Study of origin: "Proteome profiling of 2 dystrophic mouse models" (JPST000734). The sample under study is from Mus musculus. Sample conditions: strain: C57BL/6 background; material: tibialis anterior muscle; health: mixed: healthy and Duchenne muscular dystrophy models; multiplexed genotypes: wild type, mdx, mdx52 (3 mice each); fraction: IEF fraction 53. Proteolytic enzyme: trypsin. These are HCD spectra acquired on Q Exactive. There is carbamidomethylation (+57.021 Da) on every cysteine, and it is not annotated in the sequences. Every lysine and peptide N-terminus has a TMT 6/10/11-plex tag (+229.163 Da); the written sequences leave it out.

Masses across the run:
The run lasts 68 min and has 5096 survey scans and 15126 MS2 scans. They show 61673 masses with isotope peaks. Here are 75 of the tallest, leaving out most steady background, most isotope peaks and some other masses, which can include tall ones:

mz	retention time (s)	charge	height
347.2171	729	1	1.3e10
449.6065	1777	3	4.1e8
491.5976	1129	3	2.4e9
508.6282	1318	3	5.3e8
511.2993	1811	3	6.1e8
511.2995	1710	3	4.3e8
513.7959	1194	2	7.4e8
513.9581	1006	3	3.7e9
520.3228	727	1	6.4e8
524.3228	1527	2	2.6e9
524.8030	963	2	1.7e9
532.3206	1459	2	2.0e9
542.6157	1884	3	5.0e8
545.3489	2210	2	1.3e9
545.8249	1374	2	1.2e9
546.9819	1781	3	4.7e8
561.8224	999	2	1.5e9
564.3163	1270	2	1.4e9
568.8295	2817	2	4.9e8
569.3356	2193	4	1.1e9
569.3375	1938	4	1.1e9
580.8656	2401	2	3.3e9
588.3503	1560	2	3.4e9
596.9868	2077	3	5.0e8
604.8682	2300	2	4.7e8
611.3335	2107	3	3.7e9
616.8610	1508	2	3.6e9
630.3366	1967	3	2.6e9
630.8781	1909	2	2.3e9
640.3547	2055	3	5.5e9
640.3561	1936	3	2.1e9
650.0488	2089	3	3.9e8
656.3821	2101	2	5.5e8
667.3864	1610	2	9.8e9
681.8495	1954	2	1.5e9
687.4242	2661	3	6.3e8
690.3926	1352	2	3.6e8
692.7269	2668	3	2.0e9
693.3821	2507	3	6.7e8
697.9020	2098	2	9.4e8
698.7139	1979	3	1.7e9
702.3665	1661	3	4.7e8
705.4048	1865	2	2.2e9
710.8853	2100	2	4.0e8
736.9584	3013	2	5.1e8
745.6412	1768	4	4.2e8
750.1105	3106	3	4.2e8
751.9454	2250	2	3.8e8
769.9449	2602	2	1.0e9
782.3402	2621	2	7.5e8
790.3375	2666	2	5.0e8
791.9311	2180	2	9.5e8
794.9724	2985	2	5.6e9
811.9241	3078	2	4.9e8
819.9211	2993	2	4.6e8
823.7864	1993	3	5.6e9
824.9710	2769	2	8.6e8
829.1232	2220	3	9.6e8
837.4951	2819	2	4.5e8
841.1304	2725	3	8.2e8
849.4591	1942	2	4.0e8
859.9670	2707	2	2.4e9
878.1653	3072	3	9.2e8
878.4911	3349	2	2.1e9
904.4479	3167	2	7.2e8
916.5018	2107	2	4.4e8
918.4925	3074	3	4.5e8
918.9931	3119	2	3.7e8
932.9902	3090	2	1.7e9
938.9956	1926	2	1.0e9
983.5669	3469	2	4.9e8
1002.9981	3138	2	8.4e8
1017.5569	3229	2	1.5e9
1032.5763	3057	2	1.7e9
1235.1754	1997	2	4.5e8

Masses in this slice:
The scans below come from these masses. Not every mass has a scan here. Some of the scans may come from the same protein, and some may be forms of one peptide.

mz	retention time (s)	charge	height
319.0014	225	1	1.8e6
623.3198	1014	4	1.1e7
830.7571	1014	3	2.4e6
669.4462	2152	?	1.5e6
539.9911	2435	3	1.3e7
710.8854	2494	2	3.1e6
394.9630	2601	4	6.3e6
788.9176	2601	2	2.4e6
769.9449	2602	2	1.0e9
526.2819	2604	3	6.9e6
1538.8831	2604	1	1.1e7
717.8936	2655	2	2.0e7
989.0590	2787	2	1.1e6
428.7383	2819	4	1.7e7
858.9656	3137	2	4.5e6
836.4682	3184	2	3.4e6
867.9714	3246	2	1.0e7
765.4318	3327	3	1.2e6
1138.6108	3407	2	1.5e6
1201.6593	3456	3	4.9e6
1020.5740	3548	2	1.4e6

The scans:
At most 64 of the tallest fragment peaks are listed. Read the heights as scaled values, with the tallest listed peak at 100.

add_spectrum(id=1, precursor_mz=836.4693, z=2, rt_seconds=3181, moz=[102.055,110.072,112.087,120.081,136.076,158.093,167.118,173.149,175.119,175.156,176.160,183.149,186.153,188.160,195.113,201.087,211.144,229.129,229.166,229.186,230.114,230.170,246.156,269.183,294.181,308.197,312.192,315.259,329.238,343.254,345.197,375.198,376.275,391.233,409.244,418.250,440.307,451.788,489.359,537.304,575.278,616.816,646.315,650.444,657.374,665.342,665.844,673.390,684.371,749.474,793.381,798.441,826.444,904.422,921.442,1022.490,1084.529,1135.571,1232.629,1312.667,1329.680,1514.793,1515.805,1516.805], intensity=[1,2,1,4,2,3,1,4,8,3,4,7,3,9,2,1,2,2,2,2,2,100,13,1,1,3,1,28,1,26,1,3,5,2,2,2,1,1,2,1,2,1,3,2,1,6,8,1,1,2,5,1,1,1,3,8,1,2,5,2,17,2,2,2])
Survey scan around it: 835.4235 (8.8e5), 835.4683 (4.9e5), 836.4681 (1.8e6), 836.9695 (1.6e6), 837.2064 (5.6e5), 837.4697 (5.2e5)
Call: LPPITQFAAEEAR (confidence 0.99)
Protein: WD repeat domain 36 (Wdr36, Q3TAQ9)
Fragment ions: imm. E at 102.055; imm. R-NH3 at 112.087; imm. F at 120.081; y1-NH3+ at 158.093; int(PP-CO) at 167.118; y1+ at 175.119; int(PI-CO) at 183.149; int(PP) at 195.113; int(AE) at 201.087; int(PI) at 211.144; y2-NH3+ at 229.129; int(TQ) at 230.114; cleaved tag at 230.170; y2+ at 246.156; int(PIT-H2O) at 294.181; int(PPI) at 308.197; int(PIT) at 312.192; a1+ at 315.259; b1+ at 343.254; y3+ at 375.198; int(PPIT) at 409.244; b2+ at 440.307; int(PPITQ) at 537.304; y5+ at 575.278; y11++ at 616.816; y6+ at 646.315; b4+ at 650.444; y12++ at 665.342; y12++ isotope at 665.844; int(PPITQF) at 684.371; y7+ at 793.381; y8-NH3+ at 904.422; y8+ at 921.442; y9+ at 1022.490; y10+ at 1135.571; y11+ at 1232.629; y12+ at 1329.680

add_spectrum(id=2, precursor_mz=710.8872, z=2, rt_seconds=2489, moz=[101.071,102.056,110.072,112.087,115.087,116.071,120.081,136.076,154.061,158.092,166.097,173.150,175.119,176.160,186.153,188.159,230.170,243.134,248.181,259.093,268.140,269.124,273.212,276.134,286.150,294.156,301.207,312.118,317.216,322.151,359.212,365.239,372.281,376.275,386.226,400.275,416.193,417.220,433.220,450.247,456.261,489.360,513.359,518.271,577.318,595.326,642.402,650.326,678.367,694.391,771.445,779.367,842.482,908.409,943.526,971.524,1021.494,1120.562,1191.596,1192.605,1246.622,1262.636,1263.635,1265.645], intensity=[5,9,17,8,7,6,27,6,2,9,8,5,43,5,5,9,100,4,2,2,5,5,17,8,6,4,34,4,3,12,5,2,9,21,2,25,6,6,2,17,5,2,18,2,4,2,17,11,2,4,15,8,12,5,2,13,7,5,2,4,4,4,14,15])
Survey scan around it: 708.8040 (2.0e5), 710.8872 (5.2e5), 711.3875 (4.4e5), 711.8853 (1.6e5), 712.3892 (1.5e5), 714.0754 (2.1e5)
Call: AVLEEAEFQR (confidence 0.99)
Protein: Myomesin 2 (Myom2, Q14BI5)
Fragment ions: imm. Q at 101.071; imm. E at 102.056; imm. R-NH3 at 112.087; imm. F at 120.081; y1-NH3+ at 158.092; y1+ at 175.119; cleaved tag at 230.170; int(LE) at 243.134; int(EE) at 259.093; a1+ at 273.212; int(FQ) at 276.134; y2-NH3+ at 286.150; b1+ at 301.207; a2+ at 372.281; b2+ at 400.275; y3-NH3+ at 433.220; y3+ at 450.247; b3+ at 513.359; b4+ at 642.402; y5+ at 650.326; b5+ at 771.445; y6+ at 779.367; b6+ at 842.482; y7+ at 908.409; a7+ at 943.526; b7+ at 971.524; y8+ at 1021.494; y9+ at 1120.562

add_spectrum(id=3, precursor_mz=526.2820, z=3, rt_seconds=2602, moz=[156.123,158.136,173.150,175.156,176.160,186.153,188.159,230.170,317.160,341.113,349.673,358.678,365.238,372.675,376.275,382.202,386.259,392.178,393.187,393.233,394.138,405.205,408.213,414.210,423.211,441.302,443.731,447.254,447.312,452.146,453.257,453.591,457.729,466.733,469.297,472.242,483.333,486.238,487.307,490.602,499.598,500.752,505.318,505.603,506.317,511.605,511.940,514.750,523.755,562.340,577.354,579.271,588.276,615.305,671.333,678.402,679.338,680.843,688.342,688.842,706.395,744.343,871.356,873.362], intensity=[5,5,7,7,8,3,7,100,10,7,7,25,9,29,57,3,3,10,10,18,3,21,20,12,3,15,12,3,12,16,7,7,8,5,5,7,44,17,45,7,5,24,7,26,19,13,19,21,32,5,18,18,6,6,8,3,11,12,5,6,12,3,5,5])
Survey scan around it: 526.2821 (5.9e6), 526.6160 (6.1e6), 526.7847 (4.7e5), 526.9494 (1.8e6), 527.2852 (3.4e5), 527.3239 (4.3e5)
Call: YLAEVATGEK with a calcium ion in place of two protons (+37.947 Da) (unlocalised) (confidence 0.90)
Protein: 14-3-3 protein gamma (Ywhag, P61982)
Fragment ions: cleaved tag at 230.170; a1+ at 365.238; y1+ at 376.275; b1+ at 393.233; y2-H2O+ at 487.307; y2+ at 505.318; b2+ at 506.317; y3+ at 562.340; b3+ at 577.354; b4+ at 744.343

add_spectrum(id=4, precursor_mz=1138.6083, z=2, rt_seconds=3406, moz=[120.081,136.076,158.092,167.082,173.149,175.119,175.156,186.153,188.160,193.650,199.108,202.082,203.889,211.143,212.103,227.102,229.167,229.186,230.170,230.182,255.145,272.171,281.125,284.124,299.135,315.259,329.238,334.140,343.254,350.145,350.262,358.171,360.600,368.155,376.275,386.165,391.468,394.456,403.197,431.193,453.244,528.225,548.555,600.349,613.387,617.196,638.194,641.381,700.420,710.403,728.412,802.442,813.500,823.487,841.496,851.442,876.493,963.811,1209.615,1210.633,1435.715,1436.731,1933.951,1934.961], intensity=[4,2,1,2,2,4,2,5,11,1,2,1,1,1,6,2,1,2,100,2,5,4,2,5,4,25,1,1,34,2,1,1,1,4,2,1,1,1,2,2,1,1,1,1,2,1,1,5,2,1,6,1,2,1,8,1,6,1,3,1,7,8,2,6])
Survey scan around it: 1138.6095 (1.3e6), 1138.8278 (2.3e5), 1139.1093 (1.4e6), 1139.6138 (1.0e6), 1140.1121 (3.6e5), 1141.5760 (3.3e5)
Call: LPNSSLPEGFELYSQLPR (confidence 0.99)
Protein: RNA polymerase II-associated protein 1 (Rpap1, Q80TE0)
Fragment ions: imm. F at 120.081; imm. Y at 136.076; y1-NH3+ at 158.092; y1+ at 175.119; cleaved tag at 230.170; y2-NH3+ at 255.145; y2+ at 272.171; int(PNS-H2O) at 281.125; int(PEG) at 284.124; int(PNS) at 299.135; a1+ at 315.259; int(EGF) at 334.140; b1+ at 343.254; int(PNSS) at 386.165; int(PEGF) at 431.193; y5+ at 600.349; a4+ at 613.387; b4+ at 641.381; a5+ at 700.420; b5-H2O+ at 710.403; b5+ at 728.412; a6+ at 813.500; b6-H2O+ at 823.487; b6+ at 841.496; y7+ at 876.493; y10+ at 1209.615; y12+ at 1435.715; y12+ isotope at 1436.731; y17+ at 1933.951

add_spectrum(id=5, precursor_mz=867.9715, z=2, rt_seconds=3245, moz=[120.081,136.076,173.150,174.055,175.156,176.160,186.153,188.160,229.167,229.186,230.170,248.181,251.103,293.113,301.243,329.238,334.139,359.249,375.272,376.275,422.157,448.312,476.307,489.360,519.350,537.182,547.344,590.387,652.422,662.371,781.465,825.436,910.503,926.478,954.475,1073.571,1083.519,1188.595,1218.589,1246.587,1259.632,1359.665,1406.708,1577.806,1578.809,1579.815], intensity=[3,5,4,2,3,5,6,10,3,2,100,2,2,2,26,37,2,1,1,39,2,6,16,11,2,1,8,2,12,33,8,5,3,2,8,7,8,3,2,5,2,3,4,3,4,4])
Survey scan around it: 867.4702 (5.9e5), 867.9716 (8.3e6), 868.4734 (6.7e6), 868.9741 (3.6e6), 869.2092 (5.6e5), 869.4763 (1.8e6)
Call: VFADYEEYIK (confidence 0.99)
Protein: Glycogen phosphorylase, muscle form (Pygm, Q9WUB3)
Fragment ions: imm. F at 120.081; imm. Y at 136.076; cleaved tag at 230.170; int(YE) at 293.113; a1+ at 301.243; b1+ at 329.238; int(FAD) at 334.139; y1-NH3+ at 359.249; y1+ at 376.275; int(YEE) at 422.157; a2+ at 448.312; b2+ at 476.307; y2+ at 489.360; a3+ at 519.350; int(DYEE) at 537.182; b3+ at 547.344; y3+ at 652.422; b4+ at 662.371; y4+ at 781.465; b5+ at 825.436; y5+ at 910.503; a6+ at 926.478; b6+ at 954.475; y6+ at 1073.571; b7+ at 1083.519; y7+ at 1188.595; a8+ at 1218.589; b8+ at 1246.587; y8+ at 1259.632; b9+ at 1359.665; y9+ at 1406.708

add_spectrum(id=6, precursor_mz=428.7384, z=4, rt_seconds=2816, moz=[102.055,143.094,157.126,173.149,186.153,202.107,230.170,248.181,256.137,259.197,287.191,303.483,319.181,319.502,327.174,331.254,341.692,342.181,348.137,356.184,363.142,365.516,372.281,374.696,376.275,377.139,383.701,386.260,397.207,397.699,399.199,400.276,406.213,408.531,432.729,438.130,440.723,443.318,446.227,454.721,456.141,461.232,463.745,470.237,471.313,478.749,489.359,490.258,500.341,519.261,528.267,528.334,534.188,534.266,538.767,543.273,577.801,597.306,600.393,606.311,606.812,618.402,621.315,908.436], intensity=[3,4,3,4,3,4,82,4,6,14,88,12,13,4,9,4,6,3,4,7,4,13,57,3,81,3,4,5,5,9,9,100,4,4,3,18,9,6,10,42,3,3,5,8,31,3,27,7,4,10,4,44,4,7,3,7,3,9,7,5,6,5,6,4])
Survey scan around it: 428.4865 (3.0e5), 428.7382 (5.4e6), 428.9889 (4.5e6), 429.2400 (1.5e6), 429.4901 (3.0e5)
Call: GLAGVENVSELK plus a calcium ion in place of two protons (+37.947 Da), site not determined (confidence 0.90)
Protein: Glycogen phosphorylase, muscle form (Pygm, Q9WUB3)
Fragment ions: imm. E at 102.055; cleaved tag at 230.170; a1+ at 259.197; b1+ at 287.191; a2+ at 372.281; y1+ at 376.275; b2+ at 400.276; int(GVE[Cation:Ca]N) at 438.130; a3+ at 443.318; b3+ at 471.313; y2+ at 489.359; a4+ at 500.341; b4+ at 528.334; y7-H2O++ at 534.266; y7++ at 543.273; y3-H2O+ at 600.393; y3+ at 618.402; y9++ at 621.315; b7+ at 908.436

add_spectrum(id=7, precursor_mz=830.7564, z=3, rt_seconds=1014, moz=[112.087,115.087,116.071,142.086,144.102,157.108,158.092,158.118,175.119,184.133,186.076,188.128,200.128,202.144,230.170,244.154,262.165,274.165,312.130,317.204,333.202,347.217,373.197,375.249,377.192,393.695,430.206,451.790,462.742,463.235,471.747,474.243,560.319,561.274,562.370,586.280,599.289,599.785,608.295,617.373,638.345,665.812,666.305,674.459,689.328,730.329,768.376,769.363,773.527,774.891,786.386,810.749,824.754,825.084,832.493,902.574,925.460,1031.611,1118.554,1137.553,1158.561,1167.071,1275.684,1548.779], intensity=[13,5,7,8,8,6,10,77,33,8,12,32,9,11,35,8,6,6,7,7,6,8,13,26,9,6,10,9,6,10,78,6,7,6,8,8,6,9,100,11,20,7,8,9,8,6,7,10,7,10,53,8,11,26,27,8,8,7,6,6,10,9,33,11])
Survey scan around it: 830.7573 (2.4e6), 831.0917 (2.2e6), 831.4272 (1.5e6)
Call: SKVEEEDTGDRPGASGAGNR (confidence 0.99)
Protein: a variant or close relative of EH domain-binding protein 1-like protein 1 (Ehbp1l1, Q99MS7)
Fragment ions: imm. R-NH3 at 112.087; y1-H2O+ at 157.108; y1-NH3+ at 158.092; y1+ at 175.119; cleaved tag at 230.170; b1+ at 317.204; y9++ at 393.695; int(TGDR) at 430.206; b4++ at 451.790; y10-H2O++ at 462.742; y10-NH3++ at 463.235; y10++ at 471.747; y5+ at 474.243; y6+ at 561.274; y13-H2O++ at 599.289; y13-NH3++ at 599.785; y13++ at 608.295; b7++ at 638.345; y14++ at 665.812; b2+ at 674.459; y8+ at 689.328; y15++ at 730.329; y9-H2O+ at 768.376; y9-NH3+ at 769.363; b3+ at 773.527; b10++ at 774.891; y9+ at 786.386; parent-H2O+++ at 824.754; parent-NH3+++ at 825.084; b4+ at 902.574; y10-NH3+ at 925.460; b5+ at 1031.611; b7+ at 1275.684; b10+ at 1548.779

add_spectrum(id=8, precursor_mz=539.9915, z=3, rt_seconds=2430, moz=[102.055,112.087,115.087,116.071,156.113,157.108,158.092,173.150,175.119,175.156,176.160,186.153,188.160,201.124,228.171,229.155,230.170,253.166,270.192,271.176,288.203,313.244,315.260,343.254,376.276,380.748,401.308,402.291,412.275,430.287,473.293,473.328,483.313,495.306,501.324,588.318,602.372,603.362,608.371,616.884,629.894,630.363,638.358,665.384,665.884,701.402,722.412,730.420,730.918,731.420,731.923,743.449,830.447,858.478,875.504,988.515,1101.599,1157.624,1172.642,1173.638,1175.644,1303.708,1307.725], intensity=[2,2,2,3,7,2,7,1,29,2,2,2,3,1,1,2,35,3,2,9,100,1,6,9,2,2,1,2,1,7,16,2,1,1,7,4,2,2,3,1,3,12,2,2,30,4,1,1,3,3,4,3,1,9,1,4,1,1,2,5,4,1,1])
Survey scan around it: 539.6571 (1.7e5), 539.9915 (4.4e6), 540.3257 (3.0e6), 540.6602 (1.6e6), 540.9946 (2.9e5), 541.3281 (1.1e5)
Call: LSAELDKDLR (confidence 0.99)
Protein: Vinexin (Sorbs3, Q9R1Z8)
Fragment ions: imm. E at 102.055; imm. R-NH3 at 112.087; y1-H2O+ at 157.108; y1-NH3+ at 158.092; y1+ at 175.119; cleaved tag at 230.170; y2-H2O+ at 270.192; y2-NH3+ at 271.176; y2+ at 288.203; a1+ at 315.260; b1+ at 343.254; y4++ at 380.748; a2+ at 402.291; b2-H2O+ at 412.275; b2+ at 430.287; int(DK) at 473.293; a3+ at 473.328; b3-H2O+ at 483.313; b3+ at 501.324; int(DKD) at 588.318; a4+ at 602.372; b7++ at 608.371; b4+ at 630.363; y9++ at 638.358; b8++ at 665.884; int(LDKD) at 701.402; b5+ at 743.449; b6+ at 858.478

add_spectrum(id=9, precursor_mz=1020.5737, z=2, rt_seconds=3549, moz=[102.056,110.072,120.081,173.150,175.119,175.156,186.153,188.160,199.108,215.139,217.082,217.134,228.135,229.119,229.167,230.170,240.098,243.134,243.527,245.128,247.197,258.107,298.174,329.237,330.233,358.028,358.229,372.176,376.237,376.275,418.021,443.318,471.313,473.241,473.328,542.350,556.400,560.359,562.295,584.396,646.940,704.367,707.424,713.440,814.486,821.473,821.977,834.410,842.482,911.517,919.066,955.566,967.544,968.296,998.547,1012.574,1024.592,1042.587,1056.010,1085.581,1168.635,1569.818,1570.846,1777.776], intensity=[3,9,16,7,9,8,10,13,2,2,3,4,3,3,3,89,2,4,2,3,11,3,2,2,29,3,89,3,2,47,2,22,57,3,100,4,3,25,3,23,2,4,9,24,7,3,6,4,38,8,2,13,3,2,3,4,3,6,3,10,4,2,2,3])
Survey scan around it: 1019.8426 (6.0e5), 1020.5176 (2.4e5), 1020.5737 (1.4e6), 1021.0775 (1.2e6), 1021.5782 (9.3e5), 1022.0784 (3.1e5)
Call: QIIEQ[Deamidated]LSSGFFSPK (confidence 0.99)
Protein: Glycogen phosphorylase, muscle form (Pygm, Q9WUB3)
Fragment ions: imm. E at 102.056; imm. F at 120.081; int(IE-CO) at 215.139; cleaved tag at 230.170; int(IE) at 243.134; a1+ at 330.233; b1+ at 358.229; int(IEQ[Deamidated]) at 372.176; y1+ at 376.275; a2+ at 443.318; b2+ at 471.313; y2+ at 473.328; y3-H2O+ at 542.350; a3+ at 556.400; y3+ at 560.359; b3+ at 584.396; y4+ at 707.424; b4+ at 713.440; a5+ at 814.486; b5+ at 842.482; y6+ at 911.517; b6+ at 955.566; y7+ at 998.547; b7-H2O+ at 1024.592; b7+ at 1042.587; y8+ at 1085.581; b9-H2O+ at 1168.635; y12+ at 1569.818

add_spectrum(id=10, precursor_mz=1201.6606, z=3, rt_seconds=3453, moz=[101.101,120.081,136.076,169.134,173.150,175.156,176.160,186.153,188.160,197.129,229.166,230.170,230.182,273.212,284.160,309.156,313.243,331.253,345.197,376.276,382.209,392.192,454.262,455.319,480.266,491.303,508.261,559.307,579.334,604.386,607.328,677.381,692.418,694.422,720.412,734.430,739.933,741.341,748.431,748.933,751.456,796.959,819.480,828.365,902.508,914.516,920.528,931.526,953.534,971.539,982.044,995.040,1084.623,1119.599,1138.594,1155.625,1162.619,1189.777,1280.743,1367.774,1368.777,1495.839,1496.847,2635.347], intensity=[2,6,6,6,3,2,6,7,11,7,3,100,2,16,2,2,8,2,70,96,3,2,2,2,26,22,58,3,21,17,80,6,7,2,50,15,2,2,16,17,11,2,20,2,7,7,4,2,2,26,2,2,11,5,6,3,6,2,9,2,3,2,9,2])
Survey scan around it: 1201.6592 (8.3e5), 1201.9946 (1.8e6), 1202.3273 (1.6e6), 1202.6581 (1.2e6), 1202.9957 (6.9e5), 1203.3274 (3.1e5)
Call: DYVIVTW[Dioxidation]KPPNTTTESPVIGYFIDK (confidence 0.90)
Protein: Myomesin 2 (Myom2, Q14BI5)
Fragment ions: imm. F at 120.081; imm. Y at 136.076; int(PV-CO) at 169.134; int(PV) at 197.129; cleaved tag at 230.170; int(SPV) at 284.160; int(PPN) at 309.156; b1+ at 345.197; y1+ at 376.276; int(KP) at 455.319; a2+ at 480.266; y2+ at 491.303; b2+ at 508.261; a3+ at 579.334; y3+ at 604.386; b3+ at 607.328; int(TW[Dioxidation]K) at 677.381; a4+ at 692.418; b4+ at 720.412; y4-NH3+ at 734.430; b8++ at 748.431; b8++ isotope at 748.933; y4+ at 751.456; b9++ at 796.959; b5+ at 819.480; b11++ at 902.508; y5+ at 914.516; b6+ at 920.528; y6-H2O+ at 953.534; y6+ at 971.539; b13-NH3++ at 995.040; y7+ at 1084.623; b7+ at 1138.594; y9+ at 1280.743; y10+ at 1367.774; y10+ isotope at 1368.777

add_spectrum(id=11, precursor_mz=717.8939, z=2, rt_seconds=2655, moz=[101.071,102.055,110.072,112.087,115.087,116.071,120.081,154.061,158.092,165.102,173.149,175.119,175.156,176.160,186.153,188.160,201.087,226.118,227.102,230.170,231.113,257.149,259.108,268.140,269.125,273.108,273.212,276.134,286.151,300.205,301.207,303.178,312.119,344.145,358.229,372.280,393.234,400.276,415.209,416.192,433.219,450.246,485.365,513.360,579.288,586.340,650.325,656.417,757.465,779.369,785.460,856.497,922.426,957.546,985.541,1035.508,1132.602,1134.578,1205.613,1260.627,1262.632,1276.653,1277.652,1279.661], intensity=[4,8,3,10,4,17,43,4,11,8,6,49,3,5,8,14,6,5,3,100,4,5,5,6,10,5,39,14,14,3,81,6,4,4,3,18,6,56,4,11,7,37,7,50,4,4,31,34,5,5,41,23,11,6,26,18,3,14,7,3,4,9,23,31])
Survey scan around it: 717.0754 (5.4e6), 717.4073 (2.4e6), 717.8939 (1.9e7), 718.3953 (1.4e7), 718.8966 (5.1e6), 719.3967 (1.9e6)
Compared with scan 2, the neutral mass is about 14.01 Da heavier. The peaks in common include scan 2's b1+, b2+, b3+, y1+, y3+, y5+ and y6+. Moved by the same mass: that scan's b4+ to 656.417, b5+ to 785.460, b6+ to 856.497, b7+ to 985.541, y7+ to 922.426.
Call: AVLE[Methyl]EAEFQR (confidence 0.90)
Protein: Myomesin 2 (Myom2, Q14BI5)
Fragment ions: imm. Q at 101.071; imm. E at 102.055; imm. R-NH3 at 112.087; imm. F at 120.081; y1-NH3+ at 158.092; y1+ at 175.119; int(EA) at 201.087; cleaved tag at 230.170; int(LE[Methyl]) at 257.149; int(E[Methyl]E) at 273.108; a1+ at 273.212; int(FQ) at 276.134; y2-NH3+ at 286.151; b1+ at 301.207; y2+ at 303.178; int(E[Methyl]EA) at 344.145; a2+ at 372.280; b2+ at 400.276; y3-NH3+ at 433.219; y3+ at 450.246; a3+ at 485.365; b3+ at 513.360; y4+ at 579.288; y5+ at 650.325; b4+ at 656.417; a5+ at 757.465; y6+ at 779.369; b5+ at 785.460; b6+ at 856.497; y7+ at 922.426; a7+ at 957.546; b7+ at 985.541; y8+ at 1035.508; b8+ at 1132.602; y9+ at 1134.578

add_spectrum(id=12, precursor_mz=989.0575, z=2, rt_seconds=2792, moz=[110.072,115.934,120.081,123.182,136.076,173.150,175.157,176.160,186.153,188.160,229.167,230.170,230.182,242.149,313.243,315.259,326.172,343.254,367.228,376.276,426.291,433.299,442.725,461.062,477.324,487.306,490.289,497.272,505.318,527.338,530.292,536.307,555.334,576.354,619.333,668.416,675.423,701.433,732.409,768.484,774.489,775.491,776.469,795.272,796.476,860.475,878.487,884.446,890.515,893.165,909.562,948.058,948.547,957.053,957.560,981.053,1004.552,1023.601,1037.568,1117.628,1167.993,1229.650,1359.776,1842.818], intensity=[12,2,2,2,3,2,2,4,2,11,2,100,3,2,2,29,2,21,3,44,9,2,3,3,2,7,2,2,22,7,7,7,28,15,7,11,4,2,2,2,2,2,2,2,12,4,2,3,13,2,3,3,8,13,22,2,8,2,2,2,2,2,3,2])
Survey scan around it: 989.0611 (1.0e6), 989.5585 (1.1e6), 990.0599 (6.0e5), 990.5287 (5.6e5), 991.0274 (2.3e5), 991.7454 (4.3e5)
Call: IM[Oxidation]EIQLNGGTVAEK (confidence 0.99)
Protein: Large ribosomal subunit protein uL3-like (Rpl3l, E9PWZ3)
Fragment ions: cleaved tag at 230.170; a1+ at 315.259; b1+ at 343.254; y1+ at 376.276; b2-CH4SO+ at 426.291; y2-H2O+ at 487.306; b2+ at 490.289; y2+ at 505.318; b3-CH4SO+ at 555.334; y3+ at 576.354; b3+ at 619.333; b4-CH4SO+ at 668.416; y4+ at 675.423; b4+ at 732.409; y5+ at 776.469; b5-CH4SO+ at 796.476; b5+ at 860.475; y7+ at 890.515; b6-CH4SO+ at 909.562; parent-CH4SO++ at 957.053; parent-CH4SO++ isotope at 957.560; y8+ at 1004.552; b7-CH4SO+ at 1023.601; y9+ at 1117.628

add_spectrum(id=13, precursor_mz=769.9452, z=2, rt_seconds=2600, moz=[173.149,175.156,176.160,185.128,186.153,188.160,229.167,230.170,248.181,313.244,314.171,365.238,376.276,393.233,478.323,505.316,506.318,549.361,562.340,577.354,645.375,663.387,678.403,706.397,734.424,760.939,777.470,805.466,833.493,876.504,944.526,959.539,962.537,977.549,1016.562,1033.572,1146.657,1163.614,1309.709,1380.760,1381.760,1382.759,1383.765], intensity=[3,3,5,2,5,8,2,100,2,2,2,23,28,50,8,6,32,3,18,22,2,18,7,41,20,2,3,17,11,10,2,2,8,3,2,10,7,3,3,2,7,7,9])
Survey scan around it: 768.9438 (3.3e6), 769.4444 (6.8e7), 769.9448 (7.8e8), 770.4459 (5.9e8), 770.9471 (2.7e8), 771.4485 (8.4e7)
Compared with scan 3, this peptide measures about 37.95 Da lighter. The peaks in common include scan 3's b1+, b2+, b3+, y1+, y2+ and y3+. Moved by the same mass: that scan's b4+ to 706.397.
Call: YLAEVATGEK (confidence 0.99)
Protein: 14-3-3 protein gamma (Ywhag, P61982)
Fragment ions: int(LA) at 185.128; cleaved tag at 230.170; int(LAE) at 314.171; a1+ at 365.238; y1+ at 376.276; b1+ at 393.233; a2+ at 478.323; y2+ at 505.316; b2+ at 506.318; a3+ at 549.361; y3+ at 562.340; b3+ at 577.354; y4-H2O+ at 645.375; y4+ at 663.387; a4+ at 678.403; b4+ at 706.397; y5+ at 734.424; parent-H2O++ at 760.939; a5+ at 777.470; b5+ at 805.466; y6+ at 833.493; b6+ at 876.504; y7-H2O+ at 944.526; b7-H2O+ at 959.539; y7+ at 962.537; b7+ at 977.549; b8-H2O+ at 1016.562; y8+ at 1033.572; y9+ at 1146.657; b9+ at 1163.614

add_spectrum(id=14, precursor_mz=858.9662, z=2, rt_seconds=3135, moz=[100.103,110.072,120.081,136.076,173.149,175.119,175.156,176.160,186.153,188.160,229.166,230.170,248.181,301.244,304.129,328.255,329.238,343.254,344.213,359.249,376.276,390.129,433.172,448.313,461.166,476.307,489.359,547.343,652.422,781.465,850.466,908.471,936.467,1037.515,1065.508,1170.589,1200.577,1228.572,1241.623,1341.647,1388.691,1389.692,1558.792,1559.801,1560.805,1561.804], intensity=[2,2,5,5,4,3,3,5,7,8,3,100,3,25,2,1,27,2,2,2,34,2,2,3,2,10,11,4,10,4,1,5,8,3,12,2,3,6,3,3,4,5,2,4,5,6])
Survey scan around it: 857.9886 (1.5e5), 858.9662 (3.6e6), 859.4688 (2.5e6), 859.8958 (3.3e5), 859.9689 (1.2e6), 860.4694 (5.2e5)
Compared with scan 5, this peptide measures about 18.01 Da lighter. The peaks in common include that scan's b1+, b2+, b3+, y1+, y2+, y3+ and y4+. Shifted by that mass: that scan's b6+ to 936.467, b7+ to 1065.508, b8+ to 1228.572, b9+ to 1341.647, y7+ to 1170.589.
Call: VFAD[Dehydrated]YEEYIK (confidence 0.75); VFADYE[Dehydrated]EYIK (confidence 0.10)
The peaks do not settle the modification site.
Protein: Glycogen phosphorylase, muscle form (Pygm, Q9WUB3)
Fragment ions for the leading candidate: imm. F at 120.081; imm. Y at 136.076; cleaved tag at 230.170; a1+ at 301.244; b1+ at 329.238; y1-NH3+ at 359.249; y1+ at 376.276; int(D[Dehydrated]YE) at 390.129; a2+ at 448.313; int(AD[Dehydrated]YE) at 461.166; b2+ at 476.307; y2+ at 489.359; b3+ at 547.343; y3+ at 652.422; y4+ at 781.465; a6+ at 908.471; b6+ at 936.467; a7+ at 1037.515; b7+ at 1065.508; y7+ at 1170.589; a8+ at 1200.577; b8+ at 1228.572; y8+ at 1241.623; b9+ at 1341.647; y9+ at 1388.691; y9+ isotope at 1389.692

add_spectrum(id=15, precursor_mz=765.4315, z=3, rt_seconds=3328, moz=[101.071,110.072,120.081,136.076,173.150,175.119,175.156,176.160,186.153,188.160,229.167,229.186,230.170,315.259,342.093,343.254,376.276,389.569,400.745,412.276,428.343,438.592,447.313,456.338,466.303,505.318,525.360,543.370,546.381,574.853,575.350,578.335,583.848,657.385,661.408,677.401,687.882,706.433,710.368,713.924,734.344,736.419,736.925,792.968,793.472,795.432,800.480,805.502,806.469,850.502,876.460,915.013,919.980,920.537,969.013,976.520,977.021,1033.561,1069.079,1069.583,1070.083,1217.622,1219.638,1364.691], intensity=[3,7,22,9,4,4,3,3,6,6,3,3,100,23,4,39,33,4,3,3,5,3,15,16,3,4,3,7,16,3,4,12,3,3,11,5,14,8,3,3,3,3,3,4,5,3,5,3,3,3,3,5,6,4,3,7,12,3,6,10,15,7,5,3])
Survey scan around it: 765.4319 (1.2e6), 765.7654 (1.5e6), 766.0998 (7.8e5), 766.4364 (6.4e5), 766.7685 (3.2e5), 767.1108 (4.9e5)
Call: LLSYVDD[Dehydrated]EAFIRDVAK (confidence 0.75); LLSYVDDE[Dehydrated]AFIRDVAK (confidence 0.15)
The peaks do not settle the modification site.
Protein: Glycogen phosphorylase, muscle form (Pygm, Q9WUB3)
Fragment ions for the leading candidate: imm. F at 120.081; imm. Y at 136.076; cleaved tag at 230.170; a1+ at 315.259; int(DD[Dehydrated]E) at 342.093; b1+ at 343.254; y1+ at 376.276; y5-NH3++ at 400.745; a2+ at 428.343; y2+ at 447.313; b2+ at 456.338; b3-H2O+ at 525.360; b3+ at 543.370; y3+ at 546.381; y8++ at 574.853; y8++ isotope at 575.350; y4+ at 661.408; y10++ at 687.882; b4+ at 706.433; y5-NH3+ at 800.480; b5+ at 805.502; y13++ at 876.460; y14++ at 919.980; b6+ at 920.537; y15++ at 976.520; y15++ isotope at 977.021; b9+ at 1217.622; b10+ at 1364.691

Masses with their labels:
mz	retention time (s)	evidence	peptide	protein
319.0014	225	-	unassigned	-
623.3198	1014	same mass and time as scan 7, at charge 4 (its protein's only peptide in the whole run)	SKVEEEDTGDRPGASGAGNR	a variant or close relative of Ehbp1l1 (rests on one peptide)
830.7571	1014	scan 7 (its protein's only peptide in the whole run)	SKVEEEDTGDRPGASGAGNR	a variant or close relative of Ehbp1l1 (rests on one peptide)
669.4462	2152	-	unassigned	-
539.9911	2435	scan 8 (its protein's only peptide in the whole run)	LSAELDKDLR	Sorbs3 (rests on one peptide)
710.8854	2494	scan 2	AVLEEAEFQR	Myom2
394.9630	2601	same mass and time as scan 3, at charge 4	YLAEVATGEK + a calcium ion in place of two protons (+37.947 Da) (site open)	Ywhag
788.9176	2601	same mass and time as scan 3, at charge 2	YLAEVATGEK and a calcium ion in place of two protons (+37.947 Da), position not fixed by the fragments	Ywhag
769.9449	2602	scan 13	YLAEVATGEK	Ywhag
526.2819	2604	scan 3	YLAEVATGEK with a calcium ion in place of two protons (+37.947 Da) (unlocalised)	Ywhag
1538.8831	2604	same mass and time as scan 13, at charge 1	YLAEVATGEK	Ywhag
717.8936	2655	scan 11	AVLE[Methyl]EAEFQR	Myom2
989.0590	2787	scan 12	IM[Oxidation]EIQLNGGTVAEK	Rpl3l
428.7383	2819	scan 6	GLAGVENVSELK and a calcium ion in place of two protons (+37.947 Da), position not fixed by the fragments	Pygm
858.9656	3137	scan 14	VFAD[Dehydrated]YEEYIK (site uncertain)	Pygm
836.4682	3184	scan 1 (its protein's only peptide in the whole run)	LPPITQFAAEEAR	Wdr36 (rests on one peptide)
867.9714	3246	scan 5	VFADYEEYIK	Pygm
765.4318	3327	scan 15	LLSYVDD[Dehydrated]EAFIRDVAK (site uncertain)	Pygm
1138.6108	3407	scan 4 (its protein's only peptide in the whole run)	LPNSSLPEGFELYSQLPR	Rpap1 (rests on one peptide)
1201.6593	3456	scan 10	DYVIVTW[Dioxidation]KPPNTTTESPVIGYFIDK	Myom2
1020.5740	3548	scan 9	QIIEQ[Deamidated]LSSGFFSPK	Pygm

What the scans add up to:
- Scans 2, 10 and 11: 2 peptides of Myomesin 2 (Myom2, Q14BI5). These scans cover residues 397-421 and 1112-1121 of its 1463 residues.
- Scans 5, 6, 9, 14 and 15: 4 peptides of Glycogen phosphorylase, muscle form (Pygm, Q9WUB3). These scans cover residues 18-29, 522-537, 741-754 and 774-783 of its 842 residues.